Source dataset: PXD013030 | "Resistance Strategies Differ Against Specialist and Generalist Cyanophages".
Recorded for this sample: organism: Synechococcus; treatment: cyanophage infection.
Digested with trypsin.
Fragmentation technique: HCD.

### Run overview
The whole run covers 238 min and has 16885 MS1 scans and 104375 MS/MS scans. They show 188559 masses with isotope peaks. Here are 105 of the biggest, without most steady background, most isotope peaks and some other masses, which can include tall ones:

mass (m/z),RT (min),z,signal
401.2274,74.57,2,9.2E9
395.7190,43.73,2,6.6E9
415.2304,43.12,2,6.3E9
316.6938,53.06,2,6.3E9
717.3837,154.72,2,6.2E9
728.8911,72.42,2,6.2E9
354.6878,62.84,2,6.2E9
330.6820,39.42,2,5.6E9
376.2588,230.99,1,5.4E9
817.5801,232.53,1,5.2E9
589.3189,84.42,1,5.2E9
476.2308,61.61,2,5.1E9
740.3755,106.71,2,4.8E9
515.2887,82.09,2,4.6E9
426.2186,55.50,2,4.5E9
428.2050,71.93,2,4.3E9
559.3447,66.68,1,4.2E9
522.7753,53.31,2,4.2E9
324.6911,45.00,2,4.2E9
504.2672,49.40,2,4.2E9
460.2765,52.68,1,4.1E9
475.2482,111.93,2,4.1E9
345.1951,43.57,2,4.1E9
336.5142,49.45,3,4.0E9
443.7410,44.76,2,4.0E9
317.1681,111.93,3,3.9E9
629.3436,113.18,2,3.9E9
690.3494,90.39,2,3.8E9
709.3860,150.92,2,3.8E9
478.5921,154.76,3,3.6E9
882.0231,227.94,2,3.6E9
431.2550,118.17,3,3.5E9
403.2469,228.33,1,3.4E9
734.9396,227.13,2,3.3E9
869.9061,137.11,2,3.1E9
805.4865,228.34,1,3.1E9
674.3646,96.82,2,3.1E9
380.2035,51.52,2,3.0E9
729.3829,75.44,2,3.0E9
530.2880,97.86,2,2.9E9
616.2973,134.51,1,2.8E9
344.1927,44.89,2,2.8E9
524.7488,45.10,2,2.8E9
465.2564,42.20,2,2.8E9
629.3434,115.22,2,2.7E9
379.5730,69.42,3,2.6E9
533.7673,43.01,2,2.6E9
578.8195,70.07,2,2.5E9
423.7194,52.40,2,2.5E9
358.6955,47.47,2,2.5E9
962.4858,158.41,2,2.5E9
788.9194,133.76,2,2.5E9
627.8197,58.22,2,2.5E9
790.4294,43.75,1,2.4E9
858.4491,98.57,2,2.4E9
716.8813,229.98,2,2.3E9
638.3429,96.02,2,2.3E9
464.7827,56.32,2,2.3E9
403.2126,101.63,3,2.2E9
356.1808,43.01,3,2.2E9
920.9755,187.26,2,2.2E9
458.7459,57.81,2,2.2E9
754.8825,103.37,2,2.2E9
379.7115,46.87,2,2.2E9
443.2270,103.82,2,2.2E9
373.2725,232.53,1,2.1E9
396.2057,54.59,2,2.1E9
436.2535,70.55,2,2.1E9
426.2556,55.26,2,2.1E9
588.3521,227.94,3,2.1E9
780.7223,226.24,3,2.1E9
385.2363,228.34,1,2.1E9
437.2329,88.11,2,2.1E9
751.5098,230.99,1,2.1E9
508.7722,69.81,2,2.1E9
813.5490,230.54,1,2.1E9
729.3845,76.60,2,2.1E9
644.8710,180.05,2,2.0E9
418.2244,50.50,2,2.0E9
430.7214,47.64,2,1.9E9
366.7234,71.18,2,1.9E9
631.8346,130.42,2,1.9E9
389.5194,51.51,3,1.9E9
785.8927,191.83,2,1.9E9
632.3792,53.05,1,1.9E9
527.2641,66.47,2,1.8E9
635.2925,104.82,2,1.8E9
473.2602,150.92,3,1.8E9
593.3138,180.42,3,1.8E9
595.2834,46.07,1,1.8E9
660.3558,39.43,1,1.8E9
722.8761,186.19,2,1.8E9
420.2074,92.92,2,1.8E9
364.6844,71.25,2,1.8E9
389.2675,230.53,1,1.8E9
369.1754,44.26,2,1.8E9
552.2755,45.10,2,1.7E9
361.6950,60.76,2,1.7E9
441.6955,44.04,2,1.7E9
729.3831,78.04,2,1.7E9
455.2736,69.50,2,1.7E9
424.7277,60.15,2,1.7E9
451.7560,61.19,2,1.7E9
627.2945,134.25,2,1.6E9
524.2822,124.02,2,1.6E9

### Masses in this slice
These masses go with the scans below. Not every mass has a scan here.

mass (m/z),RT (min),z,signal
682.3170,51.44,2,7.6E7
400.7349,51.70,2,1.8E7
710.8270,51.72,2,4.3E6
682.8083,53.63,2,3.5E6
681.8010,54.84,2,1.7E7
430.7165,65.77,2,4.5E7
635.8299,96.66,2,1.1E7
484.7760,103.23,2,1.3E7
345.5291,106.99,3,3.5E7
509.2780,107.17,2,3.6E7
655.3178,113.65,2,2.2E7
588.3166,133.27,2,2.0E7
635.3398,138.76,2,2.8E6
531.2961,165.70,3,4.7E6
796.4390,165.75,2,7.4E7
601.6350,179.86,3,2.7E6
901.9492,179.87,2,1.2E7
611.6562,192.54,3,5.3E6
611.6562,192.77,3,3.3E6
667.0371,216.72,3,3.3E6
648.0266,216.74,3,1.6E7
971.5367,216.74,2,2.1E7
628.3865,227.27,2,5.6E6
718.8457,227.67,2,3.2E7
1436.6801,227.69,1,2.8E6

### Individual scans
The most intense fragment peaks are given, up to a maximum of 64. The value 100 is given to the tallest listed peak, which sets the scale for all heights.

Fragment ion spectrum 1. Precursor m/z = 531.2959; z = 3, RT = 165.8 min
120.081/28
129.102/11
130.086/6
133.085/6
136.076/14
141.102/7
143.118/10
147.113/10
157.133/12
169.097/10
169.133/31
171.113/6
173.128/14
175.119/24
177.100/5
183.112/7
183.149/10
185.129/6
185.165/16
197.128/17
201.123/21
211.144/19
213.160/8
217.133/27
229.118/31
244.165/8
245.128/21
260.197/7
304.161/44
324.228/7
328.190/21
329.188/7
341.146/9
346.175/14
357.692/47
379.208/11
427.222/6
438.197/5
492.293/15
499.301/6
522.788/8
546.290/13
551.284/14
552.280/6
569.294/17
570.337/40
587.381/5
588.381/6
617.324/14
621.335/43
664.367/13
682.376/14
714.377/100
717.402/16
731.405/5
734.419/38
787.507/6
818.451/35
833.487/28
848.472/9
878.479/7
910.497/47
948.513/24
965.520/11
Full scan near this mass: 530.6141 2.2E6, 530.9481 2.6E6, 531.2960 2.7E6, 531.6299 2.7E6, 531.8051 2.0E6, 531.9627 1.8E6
Fragment ions: y1 (175.119) | y2 (304.161) | PLI internal (324.228) | b4-H2O (341.146) | y6^2 (357.692) | b5-H2O (438.197) | y4 (546.290) | b6-H2O (551.284) | b6 (569.294) | y5 (617.324) | b7-H2O (664.367) | b7 (682.376) | y6 (714.377) | y8 (910.497)
Top hit: EGATPLIPVPAIEER - 99%
Likely also present: IDVIEIGFR [z=2] - b2 (229.118) | y3 (379.208) | y4 (492.293) | y5 (621.335) | y6 (734.419) | y7 (833.487) | y8 (948.513)

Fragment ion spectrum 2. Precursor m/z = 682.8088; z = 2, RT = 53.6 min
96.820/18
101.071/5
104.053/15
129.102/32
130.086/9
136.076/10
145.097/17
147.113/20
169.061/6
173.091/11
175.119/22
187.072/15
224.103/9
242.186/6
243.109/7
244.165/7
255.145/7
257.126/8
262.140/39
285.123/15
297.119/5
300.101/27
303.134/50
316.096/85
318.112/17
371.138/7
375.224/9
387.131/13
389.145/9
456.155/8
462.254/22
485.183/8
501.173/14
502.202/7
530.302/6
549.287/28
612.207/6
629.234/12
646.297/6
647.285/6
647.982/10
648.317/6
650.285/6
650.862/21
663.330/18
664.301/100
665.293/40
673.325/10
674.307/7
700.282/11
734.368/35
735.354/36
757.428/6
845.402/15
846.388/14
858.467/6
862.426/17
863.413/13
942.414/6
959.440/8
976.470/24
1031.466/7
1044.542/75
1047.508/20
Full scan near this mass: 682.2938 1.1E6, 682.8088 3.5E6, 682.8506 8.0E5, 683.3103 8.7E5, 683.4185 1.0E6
Fragment ions: imm Q (101.071) | imm M (104.053) | y1-H2O (129.102) | y1-NH3 (130.086) | y1 (147.113) | b2-H2O (169.061) | b2 (187.072) | y2 (262.140) | b3-H2O (300.101) | b3 (318.112) | b4-H2O (371.138) | y3 (375.224) | b4 (389.145) | y4 (462.254) | b5-H2O (485.183) | y5 (549.287) | y6 (663.330) | y7 (734.368) | y8-NH3 (845.402) | y8 (862.426) | y9-NH3 (959.440) | y9 (976.470) | y10 (1047.508)
Top hit: Q[Deamidated]GMANQANSSIDK - 99%

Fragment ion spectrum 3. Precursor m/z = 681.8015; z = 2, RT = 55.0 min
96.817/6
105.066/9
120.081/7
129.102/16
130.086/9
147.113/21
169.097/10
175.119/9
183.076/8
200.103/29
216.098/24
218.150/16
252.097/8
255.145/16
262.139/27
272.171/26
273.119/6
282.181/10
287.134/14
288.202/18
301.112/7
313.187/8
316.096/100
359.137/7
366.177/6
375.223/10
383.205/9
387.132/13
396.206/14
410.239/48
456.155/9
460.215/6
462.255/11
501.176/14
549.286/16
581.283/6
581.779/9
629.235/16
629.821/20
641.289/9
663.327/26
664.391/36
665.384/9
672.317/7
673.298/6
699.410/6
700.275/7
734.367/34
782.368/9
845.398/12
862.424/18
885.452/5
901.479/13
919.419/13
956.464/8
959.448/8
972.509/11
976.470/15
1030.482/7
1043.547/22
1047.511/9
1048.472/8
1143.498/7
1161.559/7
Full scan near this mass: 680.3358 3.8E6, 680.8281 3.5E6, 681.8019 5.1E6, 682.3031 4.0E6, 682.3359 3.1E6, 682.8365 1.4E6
Compared with scan 2, this peptide measures about 2.01 Da lighter. Recurring here: scan 2's y3, y4, y5, y6, y7, y8, y9 and y10. Shifted by that mass: scan 2's b3 to 316.096, b4 to 387.132.
Fragment ions: y1-H2O (129.102) | y1-NH3 (130.086) | y1 (147.113) | QA internal (200.103) | b3-CH4SO (252.097) | y2 (262.139) | ANS internal (273.119) | b3 (316.096) | a4 (359.137) | y3 (375.223) | b4 (387.132) | y4 (462.255) | b5 (501.176) | y5 (549.286) | b6 (629.235) | y6 (663.327) | b7 (700.275) | y7 (734.367) | y8-NH3 (845.398) | y8 (862.424) | y9-NH3 (959.448) | y9 (976.470) | y10-NH3 (1030.482) | y10 (1047.511)
Top hit: [Gln->pyro-Glu]-QGM[Oxidation]ANQANSSIDK - 99%

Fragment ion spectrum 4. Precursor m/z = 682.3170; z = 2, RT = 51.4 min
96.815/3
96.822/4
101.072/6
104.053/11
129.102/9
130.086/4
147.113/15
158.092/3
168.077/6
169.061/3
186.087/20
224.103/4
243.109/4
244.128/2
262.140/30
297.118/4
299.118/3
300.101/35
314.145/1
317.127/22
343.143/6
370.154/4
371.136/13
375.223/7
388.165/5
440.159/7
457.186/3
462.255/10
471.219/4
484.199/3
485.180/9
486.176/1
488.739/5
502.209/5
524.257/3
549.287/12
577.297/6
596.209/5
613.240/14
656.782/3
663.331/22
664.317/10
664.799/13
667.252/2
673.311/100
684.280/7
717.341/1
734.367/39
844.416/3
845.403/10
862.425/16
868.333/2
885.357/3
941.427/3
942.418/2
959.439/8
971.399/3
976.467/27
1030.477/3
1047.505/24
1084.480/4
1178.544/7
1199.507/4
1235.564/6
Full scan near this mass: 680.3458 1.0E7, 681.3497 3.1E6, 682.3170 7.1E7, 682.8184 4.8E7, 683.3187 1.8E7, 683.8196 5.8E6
Compared with scan 2, the neutral mass is about 0.98 Da lighter. Recurring here: that scan's y3, y4, y5, y6, y7, y8, y9 and y10. Shifted by that mass: that scan's b2 to 186.087, b3 to 317.127, b4 to 388.165.
Fragment ions: a1 (101.072) | imm M (104.053) | y1-H2O (129.102) | y1-NH3 (130.086) | y1 (147.113) | a2 (158.092) | b2-H2O (168.077) | b2-NH3 (169.061) | b2 (186.087) | NQ internal (243.109) | y2-H2O (244.128) | y2 (262.140) | b3-H2O (299.118) | b3-NH3 (300.101) | ANQ internal (314.145) | b3 (317.127) | b4-H2O (370.154) | b4-NH3 (371.136) | y3 (375.223) | b4 (388.165) | y4 (462.255) | b5-H2O (484.199) | b5-NH3 (485.180) | y9^2 (488.739) | b5 (502.209) | y10^2 (524.257) | y5 (549.287) | b6-NH3 (613.240) | y6 (663.331) | precursor-H2O^2 (673.311) | b7-NH3 (684.280) | y7-NH3 (717.341) | y7 (734.367) | y8-H2O (844.416) | y8-NH3 (845.403) | y8 (862.425) | b9-NH3 (885.357) | y9-NH3 (959.439) | b10-H2O (971.399) | y9 (976.467) | y10-NH3 (1030.477) | y10 (1047.505) | b11-H2O (1084.480) | y11 (1178.544) | b12-H2O (1199.507) | y12 (1235.564)
Top hit: QGMANQANSSIDK - 99%

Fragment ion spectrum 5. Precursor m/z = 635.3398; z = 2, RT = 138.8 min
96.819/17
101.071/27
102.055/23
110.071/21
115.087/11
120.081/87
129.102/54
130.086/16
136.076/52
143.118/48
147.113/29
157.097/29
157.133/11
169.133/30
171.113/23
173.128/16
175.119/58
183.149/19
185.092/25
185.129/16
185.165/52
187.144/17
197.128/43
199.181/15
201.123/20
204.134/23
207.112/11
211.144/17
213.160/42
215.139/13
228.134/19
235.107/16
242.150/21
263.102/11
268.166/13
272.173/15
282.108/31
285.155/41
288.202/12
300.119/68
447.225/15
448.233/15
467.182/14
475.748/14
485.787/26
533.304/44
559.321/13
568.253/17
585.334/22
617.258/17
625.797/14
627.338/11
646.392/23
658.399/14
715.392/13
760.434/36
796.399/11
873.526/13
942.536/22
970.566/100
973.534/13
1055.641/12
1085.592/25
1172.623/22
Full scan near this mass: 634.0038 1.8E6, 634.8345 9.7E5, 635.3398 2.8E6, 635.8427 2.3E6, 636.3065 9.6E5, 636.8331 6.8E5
Fragment ions: a2 (157.097) | y1 (175.119) | b2 (185.092) | b3-H2O (282.108) | b3 (300.119) | y9^2 (485.787) | y5 (533.304) | y6 (646.392) | y7 (760.434) | y9 (970.566) | y10 (1085.592) | y11 (1172.623)
Top hit: PSDPLNISLSAR - 99%

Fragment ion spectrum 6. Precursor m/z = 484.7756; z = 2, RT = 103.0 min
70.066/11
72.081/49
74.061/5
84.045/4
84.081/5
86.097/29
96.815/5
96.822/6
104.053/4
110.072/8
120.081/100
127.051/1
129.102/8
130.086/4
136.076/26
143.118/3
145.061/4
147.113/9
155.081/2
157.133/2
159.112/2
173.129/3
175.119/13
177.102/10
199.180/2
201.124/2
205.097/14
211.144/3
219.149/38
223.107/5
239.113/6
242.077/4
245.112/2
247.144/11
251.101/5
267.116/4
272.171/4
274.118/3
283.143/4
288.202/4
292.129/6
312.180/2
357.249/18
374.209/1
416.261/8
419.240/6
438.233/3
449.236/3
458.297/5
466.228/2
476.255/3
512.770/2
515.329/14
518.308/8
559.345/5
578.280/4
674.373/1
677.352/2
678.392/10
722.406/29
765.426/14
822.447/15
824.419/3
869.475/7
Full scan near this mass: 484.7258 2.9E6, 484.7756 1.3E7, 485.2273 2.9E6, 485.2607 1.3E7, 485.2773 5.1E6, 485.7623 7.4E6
Fragment ions: imm P (70.066) | imm V (72.081) | imm T (74.061) | imm K-NH3 (84.081) | imm L/I (86.097) | imm F (120.081) | y1-H2O (129.102) | y1-NH3 (130.086) | imm Y (136.076) | y1 (147.113) | PL internal (211.144) | a2 (219.149) | b2 (247.144) | y3 (357.249) | y4 (458.297) | y5 (559.345) | y6 (722.406) | b7 (822.447) | y7 (869.475)
Top hit: VFYTTPLK - 99%

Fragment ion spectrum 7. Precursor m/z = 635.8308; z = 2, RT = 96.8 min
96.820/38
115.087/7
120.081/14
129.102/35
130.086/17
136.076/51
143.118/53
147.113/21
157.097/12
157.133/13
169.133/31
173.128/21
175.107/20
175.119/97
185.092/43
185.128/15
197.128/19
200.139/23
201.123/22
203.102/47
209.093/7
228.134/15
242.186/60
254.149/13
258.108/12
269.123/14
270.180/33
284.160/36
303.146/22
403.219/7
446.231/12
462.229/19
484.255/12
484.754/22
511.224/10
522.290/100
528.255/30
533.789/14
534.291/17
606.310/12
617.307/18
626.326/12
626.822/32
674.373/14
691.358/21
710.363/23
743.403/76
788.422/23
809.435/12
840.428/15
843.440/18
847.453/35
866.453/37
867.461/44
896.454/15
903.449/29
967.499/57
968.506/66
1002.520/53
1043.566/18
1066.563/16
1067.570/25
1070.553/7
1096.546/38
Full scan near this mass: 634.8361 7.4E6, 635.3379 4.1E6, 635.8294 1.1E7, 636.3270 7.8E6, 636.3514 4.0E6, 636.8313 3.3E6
Fragment ions: imm Y (136.076) | y1 (175.119) | b2 (209.093) | y4 (446.231) | b9^2 (484.255) | b4-NH3 (511.224) | b4 (528.255) | precursor-H2O^2 (626.822) | y7 (743.403) | b8 (896.454) | b9 (967.499) | b9 13C (968.506) | b10 (1096.546)
Top hit: [Gln->pyro-Glu]-QPYRPSIAAER - 99%

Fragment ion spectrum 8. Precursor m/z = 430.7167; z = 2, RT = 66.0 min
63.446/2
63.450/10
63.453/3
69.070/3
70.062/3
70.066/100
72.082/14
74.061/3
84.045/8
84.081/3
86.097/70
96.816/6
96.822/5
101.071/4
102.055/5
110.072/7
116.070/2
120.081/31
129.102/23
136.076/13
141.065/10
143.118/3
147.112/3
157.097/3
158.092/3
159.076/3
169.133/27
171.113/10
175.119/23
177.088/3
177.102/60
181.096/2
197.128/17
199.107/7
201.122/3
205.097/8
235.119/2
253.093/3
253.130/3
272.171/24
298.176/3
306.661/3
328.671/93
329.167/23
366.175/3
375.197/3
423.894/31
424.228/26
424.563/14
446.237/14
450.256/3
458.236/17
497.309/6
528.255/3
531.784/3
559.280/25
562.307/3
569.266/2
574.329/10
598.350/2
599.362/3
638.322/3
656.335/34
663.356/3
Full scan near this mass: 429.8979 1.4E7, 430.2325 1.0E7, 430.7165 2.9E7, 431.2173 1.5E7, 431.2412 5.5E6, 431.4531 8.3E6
Fragment ions: imm P (70.066) | imm T (74.061) | imm E-H2O (84.045) | imm E (102.055) | imm F (120.081) | y1-NH3 (158.092) | PT-CO internal (171.113) | y1 (175.119) | a2 (177.102) | PT-H2O internal (181.096) | PT internal (199.107) | b2 (205.097) | y2 (272.171) | y6^2 (328.671) | y4 (458.236) | y5 (559.280) | y6-H2O (638.322) | y6 (656.335)
Top hit: GFPTEGPR - 70%

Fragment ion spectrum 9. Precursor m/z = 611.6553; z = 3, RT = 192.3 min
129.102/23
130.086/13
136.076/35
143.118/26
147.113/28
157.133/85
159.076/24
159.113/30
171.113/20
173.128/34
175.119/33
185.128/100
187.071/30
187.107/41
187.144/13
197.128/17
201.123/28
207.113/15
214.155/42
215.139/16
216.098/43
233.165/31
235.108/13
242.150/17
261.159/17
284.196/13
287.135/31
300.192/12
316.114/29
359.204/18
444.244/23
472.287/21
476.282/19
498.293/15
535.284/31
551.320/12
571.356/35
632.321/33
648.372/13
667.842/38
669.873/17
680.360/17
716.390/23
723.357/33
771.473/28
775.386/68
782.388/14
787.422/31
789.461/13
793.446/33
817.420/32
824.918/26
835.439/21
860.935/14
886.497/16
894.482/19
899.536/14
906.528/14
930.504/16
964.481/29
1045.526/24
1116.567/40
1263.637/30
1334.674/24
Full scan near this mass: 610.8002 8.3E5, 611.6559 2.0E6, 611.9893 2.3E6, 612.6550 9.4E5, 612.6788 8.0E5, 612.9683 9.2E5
Fragment ions: y1-H2O (129.102) | y1-NH3 (130.086) | imm Y (136.076) | AV-CO internal (143.118) | y1 (147.113) | a2 (157.133) | AD-CO internal (159.076) | y3^2 (159.113) | AV internal (171.113) | b2 (185.128) | AD internal (187.071) | VS internal (187.107) | YA-CO internal (207.113) | SQ internal (216.098) | YA internal (235.108) | AGI internal (242.150) | b3 (284.196) | SQA internal (287.135) | y3-NH3 (300.192) | y5 (551.320) | y11^2 (632.321) | y12^2 (667.842) | y6 (680.360) | b13^2 (723.357) | y14^2 (775.386) | y7 (817.420) | y15^2 (824.918) | y8 (930.504) | y9 (1045.526) | y10 (1116.567) | y11 (1263.637) | y12 (1334.674)
Top hit: LAVSQAFADLHEYAGIK - 99%

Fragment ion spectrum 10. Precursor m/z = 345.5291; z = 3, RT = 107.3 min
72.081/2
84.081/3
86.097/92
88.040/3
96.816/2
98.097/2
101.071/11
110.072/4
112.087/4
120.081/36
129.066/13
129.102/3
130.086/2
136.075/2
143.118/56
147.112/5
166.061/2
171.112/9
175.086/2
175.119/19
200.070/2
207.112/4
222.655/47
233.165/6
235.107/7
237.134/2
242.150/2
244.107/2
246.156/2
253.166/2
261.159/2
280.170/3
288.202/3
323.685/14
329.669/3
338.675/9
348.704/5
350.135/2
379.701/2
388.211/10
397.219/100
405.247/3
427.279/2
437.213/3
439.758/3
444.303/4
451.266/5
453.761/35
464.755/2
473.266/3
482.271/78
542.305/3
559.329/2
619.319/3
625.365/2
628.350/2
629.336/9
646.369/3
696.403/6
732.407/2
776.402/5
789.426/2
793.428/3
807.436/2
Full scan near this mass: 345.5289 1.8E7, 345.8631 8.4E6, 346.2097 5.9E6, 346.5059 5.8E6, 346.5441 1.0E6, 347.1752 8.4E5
Fragment ions: imm L/I (86.097) | imm D (88.040) | a2 (101.071) | imm R-NH3 (112.087) | imm F (120.081) | b2 (129.066) | GI-CO internal (143.118) | GI internal (171.112) | y1 (175.119) | FS-CO internal (207.112) | y3^2 (222.655) | IF-CO internal (233.165) | FS internal (235.107) | b3 (242.150) | IF internal (261.159) | y4^2 (280.170) | y5^2 (323.685) | FSD internal (350.135) | y6-H2O^2 (388.211) | y6^2 (397.219) | y3-NH3 (427.279) | y3 (444.303) | y7^2 (453.761) | y8-H2O^2 (473.266) | y8^2 (482.271) | y4-NH3 (542.305) | y4 (559.329) | y5-H2O (628.350) | y5-NH3 (629.336) | y5 (646.369) | y6-NH3 (776.402) | y6 (793.428)
Top hit: AGIFSDLRR - 99%

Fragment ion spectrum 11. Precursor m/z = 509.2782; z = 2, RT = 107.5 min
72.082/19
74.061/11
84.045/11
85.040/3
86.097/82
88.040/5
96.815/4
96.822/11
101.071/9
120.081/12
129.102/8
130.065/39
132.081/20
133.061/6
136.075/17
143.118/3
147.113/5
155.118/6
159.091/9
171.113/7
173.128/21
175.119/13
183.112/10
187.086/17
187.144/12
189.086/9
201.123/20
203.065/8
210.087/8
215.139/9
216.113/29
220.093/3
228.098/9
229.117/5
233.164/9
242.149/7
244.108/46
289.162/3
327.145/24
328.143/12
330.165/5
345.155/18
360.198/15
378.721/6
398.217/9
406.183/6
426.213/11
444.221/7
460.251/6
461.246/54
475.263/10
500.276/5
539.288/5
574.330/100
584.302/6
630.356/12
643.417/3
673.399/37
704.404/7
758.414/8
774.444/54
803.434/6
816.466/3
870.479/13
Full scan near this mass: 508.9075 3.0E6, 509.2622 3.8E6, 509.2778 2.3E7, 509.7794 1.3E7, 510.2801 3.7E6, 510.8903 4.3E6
Fragment ions: imm V (72.082) | imm T (74.061) | imm L/I (86.097) | imm W (159.091) | TV-CO internal (173.128) | y1 (175.119) | TV-H2O internal (183.112) | IT-CO internal (187.144) | TV internal (201.123) | IT internal (215.139) | a2 (216.113) | b2 (244.108) | y2 (289.162) | b3-H2O (327.145) | b3 (345.155) | y3 (360.198) | y7-H2O^2 (378.721) | b4-H2O (426.213) | b4 (444.221) | y4 (461.246) | precursor-H2O^2 (500.276) | y5 (574.330) | y6 (673.399) | y7 (774.444)
Top hit: GWTVITANR - 99%

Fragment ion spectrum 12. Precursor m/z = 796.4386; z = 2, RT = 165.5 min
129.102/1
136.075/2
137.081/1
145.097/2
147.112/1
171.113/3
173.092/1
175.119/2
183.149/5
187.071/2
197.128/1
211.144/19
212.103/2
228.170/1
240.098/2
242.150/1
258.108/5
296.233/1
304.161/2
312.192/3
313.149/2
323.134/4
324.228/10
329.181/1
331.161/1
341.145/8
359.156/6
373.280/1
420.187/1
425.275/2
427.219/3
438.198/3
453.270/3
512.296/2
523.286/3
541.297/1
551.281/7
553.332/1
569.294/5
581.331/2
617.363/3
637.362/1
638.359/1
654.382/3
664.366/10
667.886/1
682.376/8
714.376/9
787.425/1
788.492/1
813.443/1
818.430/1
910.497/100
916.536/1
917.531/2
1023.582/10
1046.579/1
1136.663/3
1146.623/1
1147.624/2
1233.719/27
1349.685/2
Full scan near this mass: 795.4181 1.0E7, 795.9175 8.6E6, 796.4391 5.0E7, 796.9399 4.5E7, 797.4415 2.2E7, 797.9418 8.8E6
The same neutral mass as scan 1, in a different charge state and at about the same time. The peaks in common include scan 1's b6, b7, y1, y2, y6 and y8.
Fragment ions: AT-CO internal (145.097) | AT internal (173.092) | y1 (175.119) | PL-CO internal (183.149) | b2 (187.071) | PV internal (197.128) | PL internal (211.144) | b3-H2O (240.098) | b3 (258.108) | y2 (304.161) | TPL internal (312.192) | PLI internal (324.228) | a4 (331.161) | b4-H2O (341.145) | b4 (359.156) | TPLI internal (425.275) | b5-H2O (438.198) | y9^2 (512.296) | a6 (541.297) | b6-H2O (551.281) | b6 (569.294) | y11^2 (617.363) | a7 (654.382) | b7-H2O (664.366) | y12^2 (667.886) | b7 (682.376) | y6 (714.376) | precursor-H2O^2 (787.425) | y7 (813.443) | y8 (910.497) | y9 (1023.582) | b11 (1046.579) | y10 (1136.663) | y11 (1233.719)
Top hit: EGATPLIPVPAIEER - 99%

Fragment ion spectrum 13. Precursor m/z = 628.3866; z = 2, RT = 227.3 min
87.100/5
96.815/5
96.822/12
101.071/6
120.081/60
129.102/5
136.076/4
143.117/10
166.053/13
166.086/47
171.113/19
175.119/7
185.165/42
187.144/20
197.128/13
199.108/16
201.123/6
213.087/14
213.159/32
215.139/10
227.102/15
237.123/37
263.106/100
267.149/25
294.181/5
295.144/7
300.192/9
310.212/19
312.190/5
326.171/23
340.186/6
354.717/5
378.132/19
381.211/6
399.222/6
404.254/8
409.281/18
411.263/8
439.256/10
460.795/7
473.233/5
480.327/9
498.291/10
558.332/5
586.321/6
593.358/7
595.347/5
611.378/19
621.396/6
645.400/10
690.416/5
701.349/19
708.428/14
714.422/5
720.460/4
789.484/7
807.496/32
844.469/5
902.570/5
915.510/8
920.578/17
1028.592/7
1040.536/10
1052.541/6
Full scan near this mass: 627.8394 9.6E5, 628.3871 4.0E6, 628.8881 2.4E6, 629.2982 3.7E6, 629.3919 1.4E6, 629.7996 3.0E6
Fragment ions: imm F (120.081) | y1 (166.086) | a2 (185.165) | b2 (213.159) | y2 (237.123) | PTL-H2O internal (294.181) | b3 (300.192) | LPV internal (310.212) | PTL internal (312.190) | ISPT internal (399.222) | PVIV internal (409.281) | b5 (498.291) | b6 (611.378) | PTLPVI internal (621.396) | y6 (645.400) | b7-H2O (690.416) | b7 (708.428) | b8-H2O (789.484) | b8 (807.496) | b9-H2O (902.570) | b9 (920.578)
Top hit: VISPTLPVIVAF - 99%

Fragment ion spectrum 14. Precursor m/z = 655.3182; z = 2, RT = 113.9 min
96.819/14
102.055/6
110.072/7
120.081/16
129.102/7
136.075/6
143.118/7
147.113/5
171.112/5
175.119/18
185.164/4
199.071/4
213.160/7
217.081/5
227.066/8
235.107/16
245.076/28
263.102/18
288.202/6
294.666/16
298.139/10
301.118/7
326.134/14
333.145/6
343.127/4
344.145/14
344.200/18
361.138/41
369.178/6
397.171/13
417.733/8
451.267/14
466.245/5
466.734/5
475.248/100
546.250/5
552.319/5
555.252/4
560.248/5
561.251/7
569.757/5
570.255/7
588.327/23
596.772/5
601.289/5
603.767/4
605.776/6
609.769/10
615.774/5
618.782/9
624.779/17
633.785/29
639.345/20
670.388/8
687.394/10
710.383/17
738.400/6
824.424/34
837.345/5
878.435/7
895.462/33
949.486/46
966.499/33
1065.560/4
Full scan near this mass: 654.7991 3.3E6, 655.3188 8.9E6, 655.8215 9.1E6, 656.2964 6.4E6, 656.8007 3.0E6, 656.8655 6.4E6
Fragment ions: a1 (102.055) | imm Y (136.075) | VA-CO internal (143.118) | VA internal (171.112) | y1 (175.119) | a2 (217.081) | b2-H2O (227.066) | b2 (245.076) | y2 (288.202) | b3-H2O (326.134) | b3 (344.145) | b4-H2O (397.171) | y3 (451.267) | y5 (639.345) | y6 (710.383) | y7 (824.424) | y8-NH3 (878.435) | y8 (895.462) | y9 (966.499) | y10 (1065.560)
Top hit: EDVAANASTYLR - 90%

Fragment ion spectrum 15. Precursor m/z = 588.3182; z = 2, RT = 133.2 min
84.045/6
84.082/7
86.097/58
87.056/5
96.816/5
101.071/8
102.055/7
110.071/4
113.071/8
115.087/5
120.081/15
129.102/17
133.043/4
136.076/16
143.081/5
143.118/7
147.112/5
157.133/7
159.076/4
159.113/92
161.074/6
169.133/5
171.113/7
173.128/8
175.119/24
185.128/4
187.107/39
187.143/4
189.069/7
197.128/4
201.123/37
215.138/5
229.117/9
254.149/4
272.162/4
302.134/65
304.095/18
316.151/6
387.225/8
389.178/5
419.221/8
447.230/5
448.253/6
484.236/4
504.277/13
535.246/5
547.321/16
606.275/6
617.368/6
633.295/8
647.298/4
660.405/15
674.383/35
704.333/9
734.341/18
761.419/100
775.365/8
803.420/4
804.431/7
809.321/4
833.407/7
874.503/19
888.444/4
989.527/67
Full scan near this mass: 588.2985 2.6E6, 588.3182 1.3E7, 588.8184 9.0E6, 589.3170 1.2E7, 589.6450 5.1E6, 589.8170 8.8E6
Fragment ions: imm E-H2O (84.045) | imm L/I (86.097) | imm E (102.055) | GL-CO internal (143.118) | a2 (159.113) | GL internal (171.113) | IS-CO internal (173.128) | y1 (175.119) | b2 (187.107) | IS internal (201.123) | DI internal (229.117) | b3 (302.134) | DIS internal (316.151) | b5-H2O (484.236) | y4 (504.277) | y5 (617.368) | y6 (674.383) | y7 (761.419) | y8 (874.503) | y9 (989.527)
Top hit: SVDISGLSIER - 99%
Likely also present: GMDITIVTTAR [z=2] - b2 (189.069) | b3 (304.095) | y4 (448.253) | y5 (547.321) | y6 (660.405)

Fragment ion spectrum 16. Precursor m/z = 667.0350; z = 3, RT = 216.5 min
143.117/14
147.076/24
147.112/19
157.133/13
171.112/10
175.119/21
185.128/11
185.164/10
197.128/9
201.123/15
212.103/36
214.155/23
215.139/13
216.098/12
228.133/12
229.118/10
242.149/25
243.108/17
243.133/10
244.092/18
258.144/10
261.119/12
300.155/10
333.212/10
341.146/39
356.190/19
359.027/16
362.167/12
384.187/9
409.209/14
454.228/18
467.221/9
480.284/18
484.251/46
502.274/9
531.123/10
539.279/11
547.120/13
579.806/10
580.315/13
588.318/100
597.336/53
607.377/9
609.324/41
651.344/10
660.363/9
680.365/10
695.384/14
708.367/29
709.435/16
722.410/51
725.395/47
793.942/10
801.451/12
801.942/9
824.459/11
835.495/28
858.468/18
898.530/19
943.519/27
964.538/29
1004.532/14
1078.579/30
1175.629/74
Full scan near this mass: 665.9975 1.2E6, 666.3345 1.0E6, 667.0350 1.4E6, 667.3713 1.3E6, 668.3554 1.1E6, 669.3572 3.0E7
Fragment ions: y1 (147.112) | LA-CO internal (157.133) | LA internal (185.128) | VP internal (197.128) | PN internal (212.103) | a2 (214.155) | EL-CO internal (215.139) | NE-CO internal (216.098) | LN internal (228.133) | b2 (242.149) | NQ internal (243.108) | EL internal (243.133) | NE internal (244.092) | y3 (333.212) | PNE internal (341.146) | b3 (356.190) | PNEL internal (454.228) | b4-NH3 (467.221) | y4 (480.284) | b4 (484.251) | y10-NH3^2 (579.806) | b5-NH3 (580.315) | y10^2 (588.318) | b5 (597.336) | y5 (609.324) | b6-NH3 (651.344) | b7-NH3 (708.367) | y6 (722.410) | b7 (725.395) | b8 (824.459) | y7 (835.495) | y8 (964.538) | y9 (1078.579) | y10 (1175.629)
Top hit: [Carbamidomethyl]-ALNQLAGVPNELIEFSVK - 70%

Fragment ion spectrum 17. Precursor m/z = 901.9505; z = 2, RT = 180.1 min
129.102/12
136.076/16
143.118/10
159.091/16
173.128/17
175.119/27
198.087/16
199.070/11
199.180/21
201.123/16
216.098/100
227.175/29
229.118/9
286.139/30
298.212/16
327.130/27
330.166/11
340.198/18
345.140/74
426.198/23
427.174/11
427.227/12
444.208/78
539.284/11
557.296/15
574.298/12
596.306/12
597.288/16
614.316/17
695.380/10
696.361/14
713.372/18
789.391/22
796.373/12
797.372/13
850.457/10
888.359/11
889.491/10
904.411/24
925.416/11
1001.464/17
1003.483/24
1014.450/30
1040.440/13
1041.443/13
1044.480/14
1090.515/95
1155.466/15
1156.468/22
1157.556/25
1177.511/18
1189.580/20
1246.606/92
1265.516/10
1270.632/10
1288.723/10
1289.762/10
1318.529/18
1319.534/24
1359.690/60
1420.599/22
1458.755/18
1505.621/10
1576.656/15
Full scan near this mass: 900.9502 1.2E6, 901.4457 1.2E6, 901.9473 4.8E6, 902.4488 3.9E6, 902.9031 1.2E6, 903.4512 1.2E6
Fragment ions: b2-H2O (198.087) | b2-NH3 (199.070) | EV-CO internal (201.123) | b2 (216.098) | EV internal (229.118) | b3-H2O (327.130) | TEV internal (330.166) | y3 (340.198) | b3 (345.140) | b4-H2O (426.198) | y4 (427.227) | b4 (444.208) | b5-H2O (539.284) | b5 (557.296) | y5 (574.298) | b6-H2O (596.306) | b6-NH3 (597.288) | b6 (614.316) | b7-NH3 (696.361) | y7 (789.391) | y8 (904.411) | y9 (1003.483) | y10 (1090.515) | y11 (1189.580) | y12 (1246.606) | y13 (1359.690) | y14 (1458.755)
Top hit: NTEVLGVSVDSQFSHLA - 99%

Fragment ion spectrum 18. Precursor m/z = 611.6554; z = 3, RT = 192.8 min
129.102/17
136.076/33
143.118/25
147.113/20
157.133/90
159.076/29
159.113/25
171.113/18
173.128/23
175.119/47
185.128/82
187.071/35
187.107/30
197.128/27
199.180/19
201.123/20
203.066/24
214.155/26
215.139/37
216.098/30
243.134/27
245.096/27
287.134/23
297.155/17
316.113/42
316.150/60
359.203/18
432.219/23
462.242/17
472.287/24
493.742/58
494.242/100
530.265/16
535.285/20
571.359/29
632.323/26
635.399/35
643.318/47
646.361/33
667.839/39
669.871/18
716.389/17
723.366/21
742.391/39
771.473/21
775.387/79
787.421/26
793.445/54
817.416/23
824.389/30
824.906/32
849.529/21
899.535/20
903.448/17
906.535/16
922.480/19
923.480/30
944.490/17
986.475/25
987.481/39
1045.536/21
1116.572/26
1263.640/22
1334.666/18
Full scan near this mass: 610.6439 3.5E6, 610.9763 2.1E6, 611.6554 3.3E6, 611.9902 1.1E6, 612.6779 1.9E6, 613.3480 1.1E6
The same precursor as scan 9 and at about the same time. Shared peaks include that scan's y9, y10, y11, y11^2, y12, y12^2, y14^2 and y15^2.
Fragment ions: y1-H2O (129.102) | imm Y (136.076) | y1 (147.113) | a2 (157.133) | y3^2 (159.113) | b2 (185.128) | SQA internal (287.134) | y11^2 (632.323) | y12^2 (667.839) | b13^2 (723.366) | y14^2 (775.387) | y7 (817.416) | y15^2 (824.906) | b9 (903.448) | y9 (1045.536) | y10 (1116.572) | y11 (1263.640) | y12 (1334.666)
Top hit: LAVSQAFADLHEYAGIK - 99%
Likely also present: SDLLEITAPM[Oxidation]VGTFYR [z=3] - y1 (175.119) | b2 (203.066) | b3 (316.150) | y5 (643.318) | y6 (742.391) | y8 (986.475)

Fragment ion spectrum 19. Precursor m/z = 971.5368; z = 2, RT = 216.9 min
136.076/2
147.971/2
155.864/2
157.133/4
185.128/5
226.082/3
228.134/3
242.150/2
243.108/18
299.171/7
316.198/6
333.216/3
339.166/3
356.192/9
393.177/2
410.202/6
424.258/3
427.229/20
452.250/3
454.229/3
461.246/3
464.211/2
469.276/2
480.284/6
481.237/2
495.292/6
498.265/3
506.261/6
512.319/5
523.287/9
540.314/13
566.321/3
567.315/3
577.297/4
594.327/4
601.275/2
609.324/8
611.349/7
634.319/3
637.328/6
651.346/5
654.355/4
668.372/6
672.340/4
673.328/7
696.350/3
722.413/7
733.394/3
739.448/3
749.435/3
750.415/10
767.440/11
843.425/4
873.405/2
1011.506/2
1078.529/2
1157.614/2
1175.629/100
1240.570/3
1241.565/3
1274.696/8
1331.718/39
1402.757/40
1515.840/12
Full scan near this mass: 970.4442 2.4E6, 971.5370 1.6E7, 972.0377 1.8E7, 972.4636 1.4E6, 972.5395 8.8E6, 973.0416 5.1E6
Fragment ions: a2 (157.133) | b2 (185.128) | LN internal (228.134) | QL internal (242.150) | NQ internal (243.108) | b3 (299.171) | y3 (333.216) | LNQ internal (356.192) | b4-NH3 (410.202) | b4 (427.229) | PNEL internal (454.229) | LNQL internal (469.276) | y4 (480.284) | a5 (512.319) | b5-NH3 (523.287) | b5 (540.314) | PNELI internal (567.315) | b6-NH3 (594.327) | y5 (609.324) | b6 (611.349) | b7-NH3 (651.346) | b7 (668.372) | y6 (722.413) | a8 (739.448) | b8-H2O (749.435) | b8-NH3 (750.415) | b8 (767.440) | y10-H2O (1157.614) | y10 (1175.629) | y11 (1274.696) | y12 (1331.718) | y13 (1402.757) | y14 (1515.840)
Top hit: ALNQLAGVPNELIEFSVK - 99%

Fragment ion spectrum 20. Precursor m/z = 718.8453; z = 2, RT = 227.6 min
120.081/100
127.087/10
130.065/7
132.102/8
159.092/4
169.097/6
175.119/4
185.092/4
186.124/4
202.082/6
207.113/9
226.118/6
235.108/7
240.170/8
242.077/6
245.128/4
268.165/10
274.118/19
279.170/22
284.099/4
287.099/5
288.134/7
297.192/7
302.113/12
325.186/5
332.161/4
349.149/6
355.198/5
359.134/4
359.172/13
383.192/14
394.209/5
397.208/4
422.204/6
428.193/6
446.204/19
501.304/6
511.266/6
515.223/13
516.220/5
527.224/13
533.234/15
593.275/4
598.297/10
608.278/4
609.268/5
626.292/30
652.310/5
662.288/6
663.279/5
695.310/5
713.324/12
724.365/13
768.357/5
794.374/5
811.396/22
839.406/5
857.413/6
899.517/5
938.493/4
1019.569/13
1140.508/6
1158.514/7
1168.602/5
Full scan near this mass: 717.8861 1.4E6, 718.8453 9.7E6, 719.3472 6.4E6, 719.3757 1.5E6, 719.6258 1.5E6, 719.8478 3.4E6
Fragment ions: imm F (120.081) | y1 (132.102) | imm W (159.092) | PA internal (169.097) | SP internal (185.092) | NS internal (202.082) | SF-CO internal (207.113) | GPA internal (226.118) | SF internal (235.108) | PF internal (245.128) | PAV internal (268.165) | a2 (274.118) | y2 (279.170) | b2-H2O (284.099) | b2 (302.113) | GPAV internal (325.186) | SPF internal (332.161) | FNS internal (349.149) | PAVS internal (355.198) | b3 (359.134) | PFN internal (359.172) | SPFN internal (446.204) | b5 (527.224) | PFNSF internal (593.275) | a6 (598.297) | b6-H2O (608.278) | b6 (626.292) | b7-H2O (695.310) | b7 (713.324) | y6 (724.365) | y7-NH3 (794.374) | y7 (811.396) | b11-H2O (1140.508) | b11 (1158.514)
Top hit: DWGPAVSPFNSFL - 99%

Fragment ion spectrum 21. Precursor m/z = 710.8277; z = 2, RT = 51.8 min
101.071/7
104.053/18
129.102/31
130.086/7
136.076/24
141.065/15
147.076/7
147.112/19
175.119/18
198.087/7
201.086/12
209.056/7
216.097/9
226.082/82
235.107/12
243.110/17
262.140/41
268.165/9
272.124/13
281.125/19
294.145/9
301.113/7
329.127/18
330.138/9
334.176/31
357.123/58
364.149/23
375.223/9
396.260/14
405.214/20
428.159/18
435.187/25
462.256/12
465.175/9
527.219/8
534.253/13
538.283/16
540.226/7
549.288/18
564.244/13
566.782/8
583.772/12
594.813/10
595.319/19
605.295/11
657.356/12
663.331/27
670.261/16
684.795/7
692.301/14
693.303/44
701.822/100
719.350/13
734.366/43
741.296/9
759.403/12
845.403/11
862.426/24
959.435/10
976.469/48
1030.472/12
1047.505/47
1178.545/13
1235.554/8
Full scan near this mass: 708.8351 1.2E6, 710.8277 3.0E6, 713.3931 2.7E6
Fragment ions: imm Q (101.071) | imm M (104.053) | y1-H2O (129.102) | y1-NH3 (130.086) | y1 (147.112) | b2-NH3 (226.082) | b2 (243.110) | y2 (262.140) | b3-NH3 (357.123) | y3 (375.223) | b4-NH3 (428.159) | y4 (462.256) | y5 (549.288) | y6 (663.331) | b6-NH3 (670.261) | precursor-H2O^2 (701.822) | y7 (734.366) | b7-NH3 (741.296) | y8-NH3 (845.403) | y8 (862.426) | y9-NH3 (959.435) | y9 (976.469) | y10-NH3 (1030.472) | y10 (1047.505) | y11 (1178.545)
Top hit: [Carbamidomethyl]-QGMANQANSSIDK - 30%

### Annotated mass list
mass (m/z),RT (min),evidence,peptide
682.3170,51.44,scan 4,QGMANQANSSIDK
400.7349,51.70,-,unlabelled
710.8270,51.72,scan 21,[Carbamidomethyl]-QGMANQANSSIDK (only a guess)
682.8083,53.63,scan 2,Q[Deamidated]GMANQANSSIDK
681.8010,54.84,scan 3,[Gln->pyro-Glu]-QGM[Oxidation]ANQANSSIDK
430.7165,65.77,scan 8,GFPTEGPR (uncertain)
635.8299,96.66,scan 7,[Gln->pyro-Glu]-QPYRPSIAAER
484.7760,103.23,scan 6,VFYTTPLK
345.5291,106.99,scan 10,AGIFSDLRR
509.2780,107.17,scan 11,GWTVITANR
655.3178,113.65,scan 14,EDVAANASTYLR
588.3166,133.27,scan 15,SVDISGLSIER
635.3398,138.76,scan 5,PSDPLNISLSAR
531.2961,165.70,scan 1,EGATPLIPVPAIEER
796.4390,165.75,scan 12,EGATPLIPVPAIEER
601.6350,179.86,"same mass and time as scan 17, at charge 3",NTEVLGVSVDSQFSHLA
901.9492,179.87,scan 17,NTEVLGVSVDSQFSHLA
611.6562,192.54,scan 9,LAVSQAFADLHEYAGIK
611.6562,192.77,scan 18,LAVSQAFADLHEYAGIK
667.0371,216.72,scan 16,[Carbamidomethyl]-ALNQLAGVPNELIEFSVK (uncertain)
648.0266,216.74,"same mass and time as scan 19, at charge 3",ALNQLAGVPNELIEFSVK
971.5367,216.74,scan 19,ALNQLAGVPNELIEFSVK
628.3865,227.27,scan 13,VISPTLPVIVAF
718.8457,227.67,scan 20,DWGPAVSPFNSFL
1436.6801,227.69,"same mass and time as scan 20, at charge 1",DWGPAVSPFNSFL